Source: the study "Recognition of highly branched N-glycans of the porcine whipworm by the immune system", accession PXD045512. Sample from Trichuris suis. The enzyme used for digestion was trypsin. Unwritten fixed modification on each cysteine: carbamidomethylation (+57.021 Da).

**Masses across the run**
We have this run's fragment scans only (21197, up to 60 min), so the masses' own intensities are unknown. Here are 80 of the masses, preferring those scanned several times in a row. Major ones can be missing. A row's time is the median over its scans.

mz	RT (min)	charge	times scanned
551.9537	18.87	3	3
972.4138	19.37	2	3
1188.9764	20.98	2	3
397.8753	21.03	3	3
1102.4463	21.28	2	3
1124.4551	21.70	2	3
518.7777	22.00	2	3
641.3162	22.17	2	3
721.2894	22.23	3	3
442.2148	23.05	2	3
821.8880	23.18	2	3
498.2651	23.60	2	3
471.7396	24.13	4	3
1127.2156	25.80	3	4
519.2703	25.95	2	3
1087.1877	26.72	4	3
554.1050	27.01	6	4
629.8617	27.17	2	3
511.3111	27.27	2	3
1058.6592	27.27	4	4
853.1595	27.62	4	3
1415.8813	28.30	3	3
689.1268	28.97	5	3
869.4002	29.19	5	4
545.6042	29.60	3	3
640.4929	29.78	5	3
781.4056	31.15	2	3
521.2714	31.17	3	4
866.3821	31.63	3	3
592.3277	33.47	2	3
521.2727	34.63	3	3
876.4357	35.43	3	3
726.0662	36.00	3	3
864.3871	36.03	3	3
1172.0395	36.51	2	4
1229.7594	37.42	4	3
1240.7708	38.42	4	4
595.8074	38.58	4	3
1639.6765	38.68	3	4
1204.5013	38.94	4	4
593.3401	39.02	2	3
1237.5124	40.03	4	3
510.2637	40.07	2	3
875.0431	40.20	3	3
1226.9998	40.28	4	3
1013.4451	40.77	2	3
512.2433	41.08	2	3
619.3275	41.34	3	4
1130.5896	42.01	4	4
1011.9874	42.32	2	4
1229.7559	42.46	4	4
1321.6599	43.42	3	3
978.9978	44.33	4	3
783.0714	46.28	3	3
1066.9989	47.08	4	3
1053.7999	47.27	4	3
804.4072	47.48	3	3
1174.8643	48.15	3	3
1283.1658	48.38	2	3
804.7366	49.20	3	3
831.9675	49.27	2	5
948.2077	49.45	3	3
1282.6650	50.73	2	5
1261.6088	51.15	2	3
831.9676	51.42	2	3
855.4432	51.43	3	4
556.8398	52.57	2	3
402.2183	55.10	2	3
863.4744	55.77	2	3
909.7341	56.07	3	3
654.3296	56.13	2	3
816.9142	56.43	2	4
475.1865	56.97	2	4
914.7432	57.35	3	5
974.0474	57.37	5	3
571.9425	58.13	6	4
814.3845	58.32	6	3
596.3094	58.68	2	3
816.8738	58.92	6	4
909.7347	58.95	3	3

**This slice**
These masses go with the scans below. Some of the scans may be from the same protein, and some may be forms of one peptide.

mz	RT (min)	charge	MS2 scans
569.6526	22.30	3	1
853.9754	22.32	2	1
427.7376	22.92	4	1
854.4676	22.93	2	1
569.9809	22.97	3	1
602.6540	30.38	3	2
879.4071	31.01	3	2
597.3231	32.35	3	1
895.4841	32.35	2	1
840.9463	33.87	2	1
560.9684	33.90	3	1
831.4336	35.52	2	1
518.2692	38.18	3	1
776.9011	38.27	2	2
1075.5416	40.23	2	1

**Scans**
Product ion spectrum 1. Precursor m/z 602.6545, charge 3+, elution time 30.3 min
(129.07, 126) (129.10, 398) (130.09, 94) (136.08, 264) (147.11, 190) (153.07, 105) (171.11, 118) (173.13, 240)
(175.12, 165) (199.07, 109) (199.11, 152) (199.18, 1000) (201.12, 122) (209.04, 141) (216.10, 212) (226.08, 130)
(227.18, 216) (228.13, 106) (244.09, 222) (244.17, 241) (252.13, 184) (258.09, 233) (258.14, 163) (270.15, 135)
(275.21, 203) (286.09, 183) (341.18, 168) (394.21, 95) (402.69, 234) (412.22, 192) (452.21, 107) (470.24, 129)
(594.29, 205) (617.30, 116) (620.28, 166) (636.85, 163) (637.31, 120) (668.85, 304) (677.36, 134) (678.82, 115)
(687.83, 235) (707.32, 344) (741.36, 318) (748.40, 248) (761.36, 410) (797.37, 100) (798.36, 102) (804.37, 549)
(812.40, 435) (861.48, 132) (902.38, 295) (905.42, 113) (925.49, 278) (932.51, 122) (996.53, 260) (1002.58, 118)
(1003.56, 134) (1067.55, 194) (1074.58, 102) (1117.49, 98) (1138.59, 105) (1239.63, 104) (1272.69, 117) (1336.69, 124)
Fragment annotation: y1-18 129.10, y1-17 130.09, y1 147.11, a2 199.18, b2 227.18, int PTA-18 252.13, int PTA 270.15, y2 275.21, int PTAA 341.18, int PTAAA 412.22, y5 594.29, y13-64(2+) 636.85, y13(2+) 668.85, y6-64 677.36, y6 741.36, y7-64 748.40, y7 812.40, y8-64 861.48, y8 925.49, y9-64 932.51, y9 996.53, y10-64 1003.56, y10 1067.55, y11 1138.59, y12 1239.63, y13-64 1272.69, y13 1336.69
Top hit: IINEPTAAAIAFGM[Oxidation]DKK
Est. probability: 0.99
Other candidates: none in contention

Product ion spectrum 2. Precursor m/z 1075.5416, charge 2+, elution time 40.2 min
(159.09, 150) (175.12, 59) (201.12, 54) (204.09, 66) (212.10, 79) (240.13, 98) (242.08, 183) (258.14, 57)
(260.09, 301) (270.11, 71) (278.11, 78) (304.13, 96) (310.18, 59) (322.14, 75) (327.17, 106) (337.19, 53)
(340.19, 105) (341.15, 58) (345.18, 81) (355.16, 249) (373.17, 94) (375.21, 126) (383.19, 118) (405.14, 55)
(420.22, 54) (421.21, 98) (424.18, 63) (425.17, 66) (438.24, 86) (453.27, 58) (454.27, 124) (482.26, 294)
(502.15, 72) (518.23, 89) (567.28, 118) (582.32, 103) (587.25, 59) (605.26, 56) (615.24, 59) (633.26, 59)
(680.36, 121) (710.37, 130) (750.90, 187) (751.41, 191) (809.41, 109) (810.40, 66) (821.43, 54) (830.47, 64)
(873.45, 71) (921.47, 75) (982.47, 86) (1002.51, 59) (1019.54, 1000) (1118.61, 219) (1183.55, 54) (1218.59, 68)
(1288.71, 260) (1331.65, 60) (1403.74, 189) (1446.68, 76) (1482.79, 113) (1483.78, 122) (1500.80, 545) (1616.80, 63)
Fragment annotation: int SI 201.12, int NP 212.10, int GSI-18 240.13, b3-18 242.08, int GSI 258.14, b3 260.09, int YN 278.11, y2 310.18, int PLE 340.19, a4 345.18, b4-18 355.16, b4 373.17, y3-18 420.22, y3-17 421.21, y3 438.24, int PLEL 453.27, b5-18 518.23, y4 567.28, int PLELE 582.32, b6-17 633.26, y5 680.36, int PLELEQ 710.37, y6 809.41, y8-17 1002.51, y8 1019.54, y9 1118.61, y11 1288.71, y13-17 1482.79, y13-17 M+1 1483.78
Top hit: DGSIYNPNGIVPLELEQYK via the M+1 peak
Est. probability: 0.90
Other candidates: none in contention

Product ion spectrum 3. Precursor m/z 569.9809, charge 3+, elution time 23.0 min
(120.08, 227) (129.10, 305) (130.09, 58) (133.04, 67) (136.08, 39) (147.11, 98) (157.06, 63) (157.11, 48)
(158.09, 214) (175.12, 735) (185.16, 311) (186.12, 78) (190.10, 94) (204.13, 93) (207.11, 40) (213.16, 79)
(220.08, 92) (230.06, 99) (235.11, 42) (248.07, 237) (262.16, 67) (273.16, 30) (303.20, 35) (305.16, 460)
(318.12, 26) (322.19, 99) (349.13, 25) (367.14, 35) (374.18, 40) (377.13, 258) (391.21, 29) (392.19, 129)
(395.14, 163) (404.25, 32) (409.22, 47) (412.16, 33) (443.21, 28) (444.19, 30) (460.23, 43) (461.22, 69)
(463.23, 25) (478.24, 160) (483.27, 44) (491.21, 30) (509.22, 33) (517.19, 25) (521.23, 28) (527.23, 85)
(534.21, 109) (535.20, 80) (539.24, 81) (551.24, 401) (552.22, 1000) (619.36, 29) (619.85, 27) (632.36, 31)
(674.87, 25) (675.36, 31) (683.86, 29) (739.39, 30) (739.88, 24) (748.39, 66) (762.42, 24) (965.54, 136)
Fragment annotation: y1-18 129.10, y1-17 130.09, y1 147.11, a2 185.16, y2-18 186.12, y2 204.13, b2 213.16, y3 303.20, y4 404.25, y9(2+) 483.27, y12(2+) 619.36, y6 632.36, y13-18(2+) 674.87, y13-17(2+) 675.36, y13(2+) 683.86, y14-18(2+) 739.39, y14-17(2+) 739.88, y14(2+) 748.39, y9 965.54
Top hit: VIEQ[Deamidated]SGKPHVEVTVGK
Est. probability: 0.90
Other candidates: none in contention

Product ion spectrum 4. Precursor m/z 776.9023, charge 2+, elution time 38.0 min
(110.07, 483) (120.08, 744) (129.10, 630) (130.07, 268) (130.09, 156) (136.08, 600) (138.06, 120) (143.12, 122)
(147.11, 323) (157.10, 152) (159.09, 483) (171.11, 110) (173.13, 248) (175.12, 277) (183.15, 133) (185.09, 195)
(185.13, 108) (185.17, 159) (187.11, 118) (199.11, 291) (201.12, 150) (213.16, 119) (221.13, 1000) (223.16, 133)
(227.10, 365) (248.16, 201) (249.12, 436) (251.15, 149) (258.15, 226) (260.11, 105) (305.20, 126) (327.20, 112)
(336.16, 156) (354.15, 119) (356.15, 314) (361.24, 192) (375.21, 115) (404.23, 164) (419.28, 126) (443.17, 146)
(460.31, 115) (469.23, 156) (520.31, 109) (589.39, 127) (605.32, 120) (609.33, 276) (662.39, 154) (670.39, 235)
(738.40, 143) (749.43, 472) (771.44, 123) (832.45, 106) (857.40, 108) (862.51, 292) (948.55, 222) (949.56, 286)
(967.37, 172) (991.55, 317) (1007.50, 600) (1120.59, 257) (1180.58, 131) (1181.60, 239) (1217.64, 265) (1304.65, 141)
Fragment annotation: imm(F) 120.08, y1-18 129.10, y1-17 130.09, y1 147.11, a2 221.13, y2 248.16, b2 249.12, b3 336.16, int PEE 356.15, y3 361.24, y4 460.31, int PEEI 469.23, y11(2+) 609.33, y6 662.39, y7 749.43, y8 862.51, y9 991.55, y10 1120.59, y11 1217.64
Top hit: TFSPEEISAMVLTK
Est. probability: 0.99
Other candidates: none in contention

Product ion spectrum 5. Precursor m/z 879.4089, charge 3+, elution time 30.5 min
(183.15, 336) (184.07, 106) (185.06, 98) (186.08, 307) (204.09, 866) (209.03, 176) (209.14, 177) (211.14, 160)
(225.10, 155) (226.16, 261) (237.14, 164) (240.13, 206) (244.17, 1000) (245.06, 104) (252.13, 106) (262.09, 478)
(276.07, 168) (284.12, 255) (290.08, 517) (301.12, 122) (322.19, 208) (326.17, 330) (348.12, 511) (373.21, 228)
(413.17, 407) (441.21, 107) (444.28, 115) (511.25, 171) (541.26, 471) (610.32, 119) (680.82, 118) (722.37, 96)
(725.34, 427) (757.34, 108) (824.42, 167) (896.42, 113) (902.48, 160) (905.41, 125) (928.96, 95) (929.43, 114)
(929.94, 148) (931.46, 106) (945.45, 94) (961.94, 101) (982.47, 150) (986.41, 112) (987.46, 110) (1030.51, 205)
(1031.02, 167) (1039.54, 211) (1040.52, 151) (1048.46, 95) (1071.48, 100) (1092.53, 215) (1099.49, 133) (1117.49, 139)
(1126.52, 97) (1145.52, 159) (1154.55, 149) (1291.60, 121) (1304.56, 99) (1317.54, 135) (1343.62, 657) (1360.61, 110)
Fragment annotation: y2-18 226.16, y2 244.17, y3 373.21, y17-18(2+) 928.96, y17-17(2+) 929.43, y9 987.46, b10-17 1071.48
Top hit: TADQEQSKTVDSEEVPTQNSSEPK via the M+2 peak
Est. probability: 0.45
Other candidates: none in contention

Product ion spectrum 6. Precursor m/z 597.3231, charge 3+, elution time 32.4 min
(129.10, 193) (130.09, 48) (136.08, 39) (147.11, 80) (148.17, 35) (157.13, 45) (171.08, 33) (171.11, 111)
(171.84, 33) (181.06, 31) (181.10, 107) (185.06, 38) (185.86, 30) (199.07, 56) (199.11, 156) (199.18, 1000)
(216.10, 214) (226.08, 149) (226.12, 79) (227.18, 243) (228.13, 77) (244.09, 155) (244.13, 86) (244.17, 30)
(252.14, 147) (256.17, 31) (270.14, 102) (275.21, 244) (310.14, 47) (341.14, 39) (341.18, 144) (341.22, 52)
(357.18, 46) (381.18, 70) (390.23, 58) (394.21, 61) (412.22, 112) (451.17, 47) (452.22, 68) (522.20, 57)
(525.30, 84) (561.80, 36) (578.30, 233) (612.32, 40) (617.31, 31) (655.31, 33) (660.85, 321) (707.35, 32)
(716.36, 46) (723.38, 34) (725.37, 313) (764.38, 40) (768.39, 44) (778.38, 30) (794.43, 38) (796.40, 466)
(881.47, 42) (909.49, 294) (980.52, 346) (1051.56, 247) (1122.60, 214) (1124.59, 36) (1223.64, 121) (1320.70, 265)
Against scan 1, this peptide measures about 15.99 Da lighter. Shared peaks include that scan's b2, y1 and y2. Moved by the same mass: that scan's y5 to 578.30, y6 to 725.37, y7 to 796.40, y8 to 909.49, y9 to 980.52.
Fragment annotation: y1-18 129.10, y1-17 130.09, y1 147.11, int PT-28 171.11, int PT-18 181.10, int PT 199.11, a2 199.18, int NE-28 216.10, int NE-18 226.08, b2 227.18, int IN 228.13, int NE 244.09, int DK 244.13, y4-18(2+) 252.14, int AAI 256.17, int PTA 270.14, y2 275.21, int NEP 341.14, int PTAA 341.18, b3 341.22, int INE 357.18, y3 390.23, int PTAAA 412.22, int FGMD 451.17, int PTAAAI 525.30, y11(2+) 561.80, y5 578.30, y12(2+) 612.32, y13(2+) 660.85, y6-18 707.35, y14-18(2+) 716.36, y6 725.37, y7 796.40, b9 881.47, y8 909.49, y9 980.52, y10 1051.56, y11 1122.60, y12 1223.64, y13 1320.70
Top hit: IINEPTAAAIAFGMDKK
Est. probability: 0.99
Other candidates: none in contention

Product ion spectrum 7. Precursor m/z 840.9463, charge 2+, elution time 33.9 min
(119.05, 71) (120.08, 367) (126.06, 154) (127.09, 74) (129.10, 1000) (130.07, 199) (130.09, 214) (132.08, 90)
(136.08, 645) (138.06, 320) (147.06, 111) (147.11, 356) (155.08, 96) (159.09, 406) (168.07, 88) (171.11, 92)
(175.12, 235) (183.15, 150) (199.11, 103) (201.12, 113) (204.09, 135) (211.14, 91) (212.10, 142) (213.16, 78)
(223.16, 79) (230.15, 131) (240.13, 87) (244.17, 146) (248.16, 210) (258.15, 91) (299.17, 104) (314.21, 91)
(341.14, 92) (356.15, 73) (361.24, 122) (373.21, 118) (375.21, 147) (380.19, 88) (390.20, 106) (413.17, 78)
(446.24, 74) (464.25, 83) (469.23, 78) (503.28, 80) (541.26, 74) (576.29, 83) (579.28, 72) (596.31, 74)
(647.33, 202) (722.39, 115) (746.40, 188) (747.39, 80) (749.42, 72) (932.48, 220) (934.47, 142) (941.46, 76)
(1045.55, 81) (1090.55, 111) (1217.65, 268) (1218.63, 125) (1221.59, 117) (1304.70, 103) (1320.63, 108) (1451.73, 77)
Compared with scan 4, this peptide measures about 128.09 Da heavier. Recurring here: scan 4's y1, y2, y3, y7 and y11. Moved by the same mass: scan 4's b3 to 464.25 (b4 here).
Fragment annotation: imm(F) 120.08, y1-18 129.10, y1-17 130.09, y1 147.11, b2 230.15, y2 248.16, int VLT 314.21, int PEE 356.15, y3 361.24, y7(2+) 375.21, b4-18 446.24, b4 464.25, int PEEI 469.23, y7 749.42, b8 932.48, b10 1090.55, y11 1217.65, b11 1221.59, y12 1304.70, b12 1320.63, y13 1451.73
Top hit: KTFSPEEISAMVLTK
Est. probability: 0.99
Other candidates: none in contention

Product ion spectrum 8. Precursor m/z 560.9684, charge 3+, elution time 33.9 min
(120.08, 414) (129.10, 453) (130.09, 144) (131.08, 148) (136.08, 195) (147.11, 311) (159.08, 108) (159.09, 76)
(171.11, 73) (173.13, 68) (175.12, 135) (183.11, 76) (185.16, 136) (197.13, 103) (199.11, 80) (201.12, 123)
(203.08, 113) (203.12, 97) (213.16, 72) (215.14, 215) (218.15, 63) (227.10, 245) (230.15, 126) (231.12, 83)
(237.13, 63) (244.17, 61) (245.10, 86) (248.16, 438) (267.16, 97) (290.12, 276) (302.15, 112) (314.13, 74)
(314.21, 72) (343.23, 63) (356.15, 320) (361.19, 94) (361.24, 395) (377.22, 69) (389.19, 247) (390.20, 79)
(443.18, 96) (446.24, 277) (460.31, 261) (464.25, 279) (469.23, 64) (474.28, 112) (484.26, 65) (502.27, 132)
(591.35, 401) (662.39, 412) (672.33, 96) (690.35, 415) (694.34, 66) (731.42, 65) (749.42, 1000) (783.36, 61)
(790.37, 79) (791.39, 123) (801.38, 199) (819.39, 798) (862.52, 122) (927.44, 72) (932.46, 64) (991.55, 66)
Same neutral mass as scan 7, in a different charge state and at about the same time. Shared peaks include scan 7's b2, b4, y1, y2, y3 and y7.
Fragment annotation: imm(F) 120.08, y1-18 129.10, y1-17 130.09, int SA-28 131.08, y1 147.11, int SA 159.08, int IS-28 173.13, int IS-18 183.11, int VL-28 185.16, int LT-18 197.13, int PE-28 199.11, int IS 201.12, int AM 203.08, int MV-28 203.12, int VL 213.16, int LT 215.14, int PE 227.10, b2 230.15, int MV 231.12, y2 248.16, int SAM 290.12, int AMV 302.15, int SPE 314.13, int VLT 314.21, y3-18 343.23, int PEE 356.15, y3 361.24, b3 377.22, int SAMV 389.19, int SPEE 443.18, b4-18 446.24, y4 460.31, b4 464.25, int PEEI 469.23, y5 591.35, y6 662.39, b6-18 672.33, b6 690.35, y7-18 731.42, y7 749.42, a7 791.39, b7-18 801.38, b7 819.39, y8 862.52, y9 991.55
Top hit: KTFSPEEISAMVLTK
Est. probability: 0.99
Other candidates: none in contention

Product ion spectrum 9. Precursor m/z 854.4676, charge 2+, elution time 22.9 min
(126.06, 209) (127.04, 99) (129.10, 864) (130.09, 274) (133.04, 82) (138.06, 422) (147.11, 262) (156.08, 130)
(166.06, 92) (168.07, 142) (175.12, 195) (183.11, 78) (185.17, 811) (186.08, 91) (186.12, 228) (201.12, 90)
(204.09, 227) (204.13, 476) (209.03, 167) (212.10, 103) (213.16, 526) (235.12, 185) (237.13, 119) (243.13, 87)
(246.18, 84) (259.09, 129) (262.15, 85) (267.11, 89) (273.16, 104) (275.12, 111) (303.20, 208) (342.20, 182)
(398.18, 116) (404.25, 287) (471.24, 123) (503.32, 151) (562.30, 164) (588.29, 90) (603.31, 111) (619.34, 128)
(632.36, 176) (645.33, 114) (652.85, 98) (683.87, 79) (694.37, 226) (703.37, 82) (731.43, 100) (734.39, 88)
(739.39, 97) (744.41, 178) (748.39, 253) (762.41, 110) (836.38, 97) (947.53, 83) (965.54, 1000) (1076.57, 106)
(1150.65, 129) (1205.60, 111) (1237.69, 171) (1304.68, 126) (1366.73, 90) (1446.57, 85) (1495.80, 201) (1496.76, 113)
The same neutral mass as scan 3, in a different charge state and at about the same time. Shared peaks include scan 3's y2, y3, y4, y6, y9, y12(2+), y13(2+) and y14(2+).
Fragment annotation: y1-18 129.10, y1-17 130.09, y1 147.11, int VT-18 183.11, a2 185.17, y2-18 186.12, int VT 201.12, y2 204.13, b2 213.16, int PH 235.12, int HV 237.13, int IE 243.13, int EQ[Deamidated] 259.09, int SGK 273.16, y3 303.20, b3 342.20, y4 404.25, b4 471.24, y5 503.32, int PHVEV 562.30, b11(2+) 603.31, y12(2+) 619.34, y6 632.36, b12(2+) 652.85, y13(2+) 683.87, b13-18(2+) 694.37, b13(2+) 703.37, y7 731.43, y14-18(2+) 739.39, y14(2+) 748.39, y9-18 947.53, y9 965.54, b10 1076.57, y11 1150.65, b11 1205.60, y12 1237.69, b12 1304.68, y13 1366.73, y14 1495.80
Top hit: VIEQ[Deamidated]SGKPHVEVTVGK
Est. probability: 0.99
Other candidates: none in contention

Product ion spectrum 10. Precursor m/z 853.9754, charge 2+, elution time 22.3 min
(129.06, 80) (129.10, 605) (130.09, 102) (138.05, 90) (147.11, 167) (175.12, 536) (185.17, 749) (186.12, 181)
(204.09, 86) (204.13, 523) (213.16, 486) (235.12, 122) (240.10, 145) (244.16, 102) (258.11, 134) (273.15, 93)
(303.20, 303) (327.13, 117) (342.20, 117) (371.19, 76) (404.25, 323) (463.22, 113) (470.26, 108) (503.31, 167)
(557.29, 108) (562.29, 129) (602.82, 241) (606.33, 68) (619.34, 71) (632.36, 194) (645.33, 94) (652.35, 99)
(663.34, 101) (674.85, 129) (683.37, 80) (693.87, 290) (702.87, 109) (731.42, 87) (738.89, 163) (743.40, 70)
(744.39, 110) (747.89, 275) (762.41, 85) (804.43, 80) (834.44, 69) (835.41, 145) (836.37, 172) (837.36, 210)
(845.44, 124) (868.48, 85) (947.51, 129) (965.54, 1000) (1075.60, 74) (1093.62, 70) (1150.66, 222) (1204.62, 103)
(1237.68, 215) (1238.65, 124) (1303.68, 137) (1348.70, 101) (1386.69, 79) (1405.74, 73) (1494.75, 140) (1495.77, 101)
Against scan 9, this peptide measures about 0.98 Da lighter. The peaks in common include scan 9's y4, y5, y6, y7, y9, y11, y12 and y12(2+). Shifted by that mass, divided by the ion's charge: that scan's b4 to 470.26, b10 to 1075.60, b11 to 1204.62, b11(2+) to 602.82, b12 to 1303.68.
Fragment annotation: y1-18 129.10, y1-17 130.09, y1 147.11, a2 185.17, y2-18 186.12, y2 204.13, b2 213.16, int PH 235.12, int EQ-18 240.10, int EQ 258.11, int SGK 273.15, y3 303.20, b3 342.20, int IEQ 371.19, y4 404.25, b4 470.26, y5 503.31, b5 557.29, b11(2+) 602.82, y12(2+) 619.34, y6 632.36, b12(2+) 652.35, int PHVEVT 663.34, y13-17(2+) 674.85, y13(2+) 683.37, b13-18(2+) 693.87, b13(2+) 702.87, y7 731.42, y14-18(2+) 738.89, b14-18(2+) 743.40, y14(2+) 747.89, y15(2+) 804.43, parent-17(2+) 845.44, y8 868.48, y9-18 947.51, y9 965.54, b10 1075.60, y10 1093.62, y11 1150.66, b11 1204.62, y12 1237.68, b12 1303.68, y13-17 1348.70
Top hit: VIEQSGKPHVEVTVGK
Est. probability: 0.99
Other candidates: none in contention

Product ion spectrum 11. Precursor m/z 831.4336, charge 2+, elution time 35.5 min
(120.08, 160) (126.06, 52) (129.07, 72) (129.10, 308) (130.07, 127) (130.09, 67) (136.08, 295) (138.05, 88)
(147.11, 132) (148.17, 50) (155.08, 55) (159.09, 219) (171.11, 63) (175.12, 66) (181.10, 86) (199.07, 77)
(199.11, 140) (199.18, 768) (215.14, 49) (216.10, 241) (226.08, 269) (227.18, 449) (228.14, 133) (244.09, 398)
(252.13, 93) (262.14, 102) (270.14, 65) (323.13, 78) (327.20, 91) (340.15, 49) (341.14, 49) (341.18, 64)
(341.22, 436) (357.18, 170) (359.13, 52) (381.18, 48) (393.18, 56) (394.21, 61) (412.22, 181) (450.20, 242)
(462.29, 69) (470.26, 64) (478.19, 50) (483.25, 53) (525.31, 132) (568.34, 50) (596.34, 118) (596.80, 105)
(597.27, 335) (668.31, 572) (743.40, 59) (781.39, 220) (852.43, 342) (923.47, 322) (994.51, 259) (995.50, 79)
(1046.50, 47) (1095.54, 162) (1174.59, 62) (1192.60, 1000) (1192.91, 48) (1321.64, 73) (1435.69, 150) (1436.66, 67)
Relative to scan 6, this peptide measures about 128.09 Da lighter. The peaks in common include that scan's b2, b3 and y1. Shifted by that mass: scan 6's y3 to 262.14 (y2 here), y5 to 450.20 (y4 here), y6 to 597.27 (y5 here), y7 to 668.31 (y6 here), y8 to 781.39 (y7 here).
Fragment annotation: imm(F) 120.08, y1-18 129.10, y1-17 130.09, y1 147.11, int PT-28 171.11, int PT-18 181.10, int PT 199.11, a2 199.18, int NE-28 216.10, int NE-18 226.08, b2 227.18, int IN 228.14, int NE 244.09, int PTA-18 252.13, y2 262.14, int PTA 270.14, int NEP-18 323.13, int AAAI 327.20, int NEP 341.14, int PTAA 341.18, b3 341.22, int INE 357.18, y3 393.18, int PTAAA 412.22, y4 450.20, b4 470.26, int PTAAAI 525.31, y12(2+) 596.80, y5 597.27, y6 668.31, y7 781.39, y8 852.43, y9 923.47, y10 994.51, y11 1095.54, y12-18 1174.59, y12 1192.60, y13 1321.64, y14 1435.69
Top hit: IINEPTAAAIAFGMDK
Est. probability: 0.99
Other candidates: none in contention

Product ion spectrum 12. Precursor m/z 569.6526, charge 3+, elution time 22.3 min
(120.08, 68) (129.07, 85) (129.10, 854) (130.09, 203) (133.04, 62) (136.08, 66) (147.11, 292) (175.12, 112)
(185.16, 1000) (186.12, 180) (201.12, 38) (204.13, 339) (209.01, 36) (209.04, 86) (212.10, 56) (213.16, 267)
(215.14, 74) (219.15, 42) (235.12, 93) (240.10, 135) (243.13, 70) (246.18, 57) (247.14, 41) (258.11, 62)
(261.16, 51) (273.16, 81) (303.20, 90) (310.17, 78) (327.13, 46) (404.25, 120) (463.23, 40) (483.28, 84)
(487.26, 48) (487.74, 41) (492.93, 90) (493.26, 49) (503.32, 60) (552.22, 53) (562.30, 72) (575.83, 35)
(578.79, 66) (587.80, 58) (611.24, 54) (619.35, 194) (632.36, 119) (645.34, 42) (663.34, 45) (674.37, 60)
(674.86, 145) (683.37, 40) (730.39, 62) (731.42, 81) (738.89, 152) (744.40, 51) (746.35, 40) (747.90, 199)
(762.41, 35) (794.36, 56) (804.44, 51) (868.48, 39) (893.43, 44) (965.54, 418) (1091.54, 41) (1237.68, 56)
The same neutral mass as scan 10, in a different charge state and at about the same time. The peaks in common include that scan's y7, y8, y9, y12, y12(2+), y13(2+), y14(2+) and y15(2+).
Fragment annotation: y1-18 129.10, y1-17 130.09, y1 147.11, a2 185.16, y2-18 186.12, int VT 201.12, y2 204.13, b2 213.16, int IE-28 215.14, int PH 235.12, int EQ-18 240.10, int IE 243.13, int EQ 258.11, int SGK 273.16, y3 303.20, y4 404.25, int PHVE 463.23, y9(2+) 483.28, y5 503.32, int PHVEV 562.30, y11(2+) 575.83, y12(2+) 619.35, y6 632.36, y13-18(2+) 674.37, y13-17(2+) 674.86, y13(2+) 683.37, y7 731.42, y14-18(2+) 738.89, y14(2+) 747.90, y15(2+) 804.44, y8 868.48, y9 965.54, y12 1237.68
Top hit: VIEQSGKPHVEVTVGK
Est. probability: 0.99
Other candidates: none in contention

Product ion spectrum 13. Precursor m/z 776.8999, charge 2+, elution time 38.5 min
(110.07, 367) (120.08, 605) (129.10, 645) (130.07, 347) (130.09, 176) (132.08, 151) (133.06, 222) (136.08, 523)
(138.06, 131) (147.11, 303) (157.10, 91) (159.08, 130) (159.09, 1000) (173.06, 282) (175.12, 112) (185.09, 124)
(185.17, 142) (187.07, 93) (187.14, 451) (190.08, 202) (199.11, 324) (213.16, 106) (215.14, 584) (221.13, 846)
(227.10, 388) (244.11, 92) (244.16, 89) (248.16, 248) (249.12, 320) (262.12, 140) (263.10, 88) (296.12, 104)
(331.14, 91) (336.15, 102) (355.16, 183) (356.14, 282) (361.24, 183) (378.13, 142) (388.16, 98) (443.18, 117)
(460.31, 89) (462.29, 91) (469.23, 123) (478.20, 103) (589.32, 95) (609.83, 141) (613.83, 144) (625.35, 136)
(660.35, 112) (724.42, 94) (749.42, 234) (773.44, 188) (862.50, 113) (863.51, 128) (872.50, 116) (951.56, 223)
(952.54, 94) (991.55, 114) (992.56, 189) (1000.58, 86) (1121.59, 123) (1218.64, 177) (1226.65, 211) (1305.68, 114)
The same precursor as scan 4 and at about the same time. Shared peaks include that scan's b2, b3, y1, y2, y3, y4, y7 and y9.
Fragment annotation: imm(F) 120.08, y1-18 129.10, y1-17 130.09, y1 147.11, a2 221.13, y2 248.16, b2 249.12, b3 336.15, int PEE 356.14, y3 361.24, int SPEE 443.18, y4 460.31, int PEEI 469.23, y7 749.42, y9 991.55
Top hit: TFSPEEISAMVLTK
Est. probability: 0.99
Other candidates: none in contention

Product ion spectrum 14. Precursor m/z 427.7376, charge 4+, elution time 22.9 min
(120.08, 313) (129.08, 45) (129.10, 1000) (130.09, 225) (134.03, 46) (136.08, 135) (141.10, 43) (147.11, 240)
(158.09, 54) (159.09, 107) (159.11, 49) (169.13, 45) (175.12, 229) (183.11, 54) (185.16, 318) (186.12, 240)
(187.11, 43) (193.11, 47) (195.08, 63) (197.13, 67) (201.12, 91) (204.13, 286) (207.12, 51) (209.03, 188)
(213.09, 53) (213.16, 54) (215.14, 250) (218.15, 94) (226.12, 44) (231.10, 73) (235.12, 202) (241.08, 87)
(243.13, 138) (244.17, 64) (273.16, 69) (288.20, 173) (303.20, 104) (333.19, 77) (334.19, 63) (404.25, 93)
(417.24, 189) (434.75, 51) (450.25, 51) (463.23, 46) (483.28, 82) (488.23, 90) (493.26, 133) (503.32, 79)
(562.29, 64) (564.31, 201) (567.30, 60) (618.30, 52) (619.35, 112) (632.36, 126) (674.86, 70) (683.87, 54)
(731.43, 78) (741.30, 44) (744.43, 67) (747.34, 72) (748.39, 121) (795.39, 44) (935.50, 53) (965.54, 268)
The same neutral mass as scan 3, in a different charge state and at about the same time. The peaks in common include scan 3's y3, y4, y6, y9, y9(2+), y12(2+), y13(2+) and y14(2+).
Fragment annotation: y1-18 129.10, y1-17 130.09, y1 147.11, a2 185.16, y2-18 186.12, y2-17 187.11, y2 204.13, b2 213.16, int SGK 273.16, y3 303.20, y4 404.25, y8(2+) 434.75, int PHVE 463.23, y9(2+) 483.28, y5 503.32, int PHVEV 562.29, y12(2+) 619.35, y6 632.36, y13-18(2+) 674.86, y13(2+) 683.87, y7 731.43, y14(2+) 748.39, y9 965.54
Top hit: VIEQ[Deamidated]SGKPHVEVTVGK
Est. probability: 0.90
Other candidates: none in contention

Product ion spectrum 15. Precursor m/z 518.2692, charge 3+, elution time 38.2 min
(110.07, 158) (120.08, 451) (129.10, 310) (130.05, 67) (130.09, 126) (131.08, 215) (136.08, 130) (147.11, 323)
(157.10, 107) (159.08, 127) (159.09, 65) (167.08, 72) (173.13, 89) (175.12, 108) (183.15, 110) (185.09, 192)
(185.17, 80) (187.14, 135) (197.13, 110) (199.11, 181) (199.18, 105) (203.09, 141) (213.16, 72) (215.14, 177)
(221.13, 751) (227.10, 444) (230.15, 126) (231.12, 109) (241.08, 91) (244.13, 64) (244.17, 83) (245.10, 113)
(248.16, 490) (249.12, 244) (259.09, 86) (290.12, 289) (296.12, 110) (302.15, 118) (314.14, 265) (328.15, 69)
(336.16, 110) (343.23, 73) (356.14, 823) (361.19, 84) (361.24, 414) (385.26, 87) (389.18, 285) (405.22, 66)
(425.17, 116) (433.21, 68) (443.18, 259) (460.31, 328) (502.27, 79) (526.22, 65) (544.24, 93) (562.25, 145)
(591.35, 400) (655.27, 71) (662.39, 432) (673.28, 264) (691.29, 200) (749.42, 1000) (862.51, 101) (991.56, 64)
The same neutral mass as scan 13, in a different charge state and at about the same time. Recurring here: scan 13's b2, b3, y1, y2, y3, y4, y7 and y9.
Fragment annotation: imm(F) 120.08, y1-18 129.10, y1-17 130.09, int SA-28 131.08, y1 147.11, int SP-28 157.10, int SA 159.08, int SP-18 167.08, int SP 185.09, int VL-28 185.17, int LT-28 187.14, int LT-18 197.13, int PE-28 199.11, int AM 203.09, int VL 213.16, int LT 215.14, a2 221.13, int PE 227.10, y2-18 230.15, b2-18 231.12, int EE-18 241.08, y2 248.16, b2 249.12, int EE 259.09, int SAM 290.12, int SPE-18 296.12, int AMV 302.15, int SPE 314.14, b3 336.16, y3-18 343.23, int PEE 356.14, y3 361.24, int SAMV 389.18, b4 433.21, int SPEE 443.18, y4 460.31, b5-18 544.24, b5 562.25, y5 591.35, y6 662.39, b6-18 673.28, b6 691.29, y7 749.42, y8 862.51, y9 991.56
Top hit: TFSPEEISAMVLTK
Est. probability: 0.99
Other candidates: none in contention

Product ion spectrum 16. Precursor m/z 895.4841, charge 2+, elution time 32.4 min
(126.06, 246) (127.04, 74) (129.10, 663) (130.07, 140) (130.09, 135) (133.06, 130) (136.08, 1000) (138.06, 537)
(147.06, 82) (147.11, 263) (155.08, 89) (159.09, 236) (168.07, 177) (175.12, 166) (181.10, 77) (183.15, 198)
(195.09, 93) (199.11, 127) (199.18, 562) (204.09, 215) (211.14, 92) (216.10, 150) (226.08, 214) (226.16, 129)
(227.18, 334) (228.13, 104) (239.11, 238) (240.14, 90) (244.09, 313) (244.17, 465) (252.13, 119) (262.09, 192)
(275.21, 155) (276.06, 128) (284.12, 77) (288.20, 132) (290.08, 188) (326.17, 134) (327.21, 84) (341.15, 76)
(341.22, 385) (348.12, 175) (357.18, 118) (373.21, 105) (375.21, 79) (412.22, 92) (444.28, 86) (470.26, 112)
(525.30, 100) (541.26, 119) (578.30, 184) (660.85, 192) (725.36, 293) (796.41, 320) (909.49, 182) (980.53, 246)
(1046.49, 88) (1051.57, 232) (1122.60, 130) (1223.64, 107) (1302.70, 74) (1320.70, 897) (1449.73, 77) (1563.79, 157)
The same neutral mass as scan 6, at another charge and at about the same time. The peaks in common include scan 6's y7, y8, y9, y10, y11, y12, y13 and y13(2+).
Fragment annotation: y1-18 129.10, y1-17 130.09, y1 147.11, a2 199.18, b2 227.18, y2 275.21, int AAAI 327.21, int NEP 341.15, b3 341.22, int INE 357.18, y3-17 373.21, int PTAAA 412.22, b4 470.26, int PTAAAI 525.30, y5 578.30, y13(2+) 660.85, y6 725.36, y7 796.41, y8 909.49, y9 980.53, y10 1051.57, y11 1122.60, y12 1223.64, y13-18 1302.70, y13 1320.70, y14 1449.73, y15 1563.79
Top hit: IINEPTAAAIAFGMDKK
Est. probability: 0.99
Other candidates: none in contention

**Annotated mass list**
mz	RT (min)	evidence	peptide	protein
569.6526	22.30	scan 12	VIEQSGKPHVEVTVGK	Uncharacterized protein (A0A085N5I2)
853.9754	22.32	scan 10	VIEQSGKPHVEVTVGK	Uncharacterized protein (A0A085N5I2)
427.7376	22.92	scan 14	VIEQ[Deamidated]SGKPHVEVTVGK	Uncharacterized protein (A0A085N5I2)
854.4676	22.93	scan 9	VIEQ[Deamidated]SGKPHVEVTVGK	Uncharacterized protein (A0A085N5I2)
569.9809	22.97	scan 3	VIEQ[Deamidated]SGKPHVEVTVGK	Uncharacterized protein (A0A085N5I2)
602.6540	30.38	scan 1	IINEPTAAAIAFGM[Oxidation]DKK	Uncharacterized protein (A0A085N5I2)
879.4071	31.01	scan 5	TADQEQSKTVDSEEVPTQNSSEPK via the M+2 peak (only a guess)	Uncharacterized protein (A0A085N5I2), if the peptide is right
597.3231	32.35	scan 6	IINEPTAAAIAFGMDKK	Uncharacterized protein (A0A085N5I2)
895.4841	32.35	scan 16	IINEPTAAAIAFGMDKK	Uncharacterized protein (A0A085N5I2)
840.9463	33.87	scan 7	KTFSPEEISAMVLTK	Uncharacterized protein (A0A085N5I2)
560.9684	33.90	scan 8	KTFSPEEISAMVLTK	Uncharacterized protein (A0A085N5I2)
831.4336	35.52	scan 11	IINEPTAAAIAFGMDK	Uncharacterized protein (A0A085N5I2)
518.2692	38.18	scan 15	TFSPEEISAMVLTK	Uncharacterized protein (A0A085N5I2)
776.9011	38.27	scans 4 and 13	TFSPEEISAMVLTK	Uncharacterized protein (A0A085N5I2)
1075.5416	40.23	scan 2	DGSIYNPNGIVPLELEQYK via the M+1 peak	Glutamate dehydrogenase (A0A085NCA9)

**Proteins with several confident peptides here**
- Scans 1, 3, 4, 6, 7, 8, 9, 10, 11, 12, 13, 14, 15 and 16: 5 peptides of Uncharacterized protein (M514_09088, A0A085N5I2). These scans cover residues 603-618, 621-635 and 681-697 of its 1139 residues. Scan 5 may belong here too.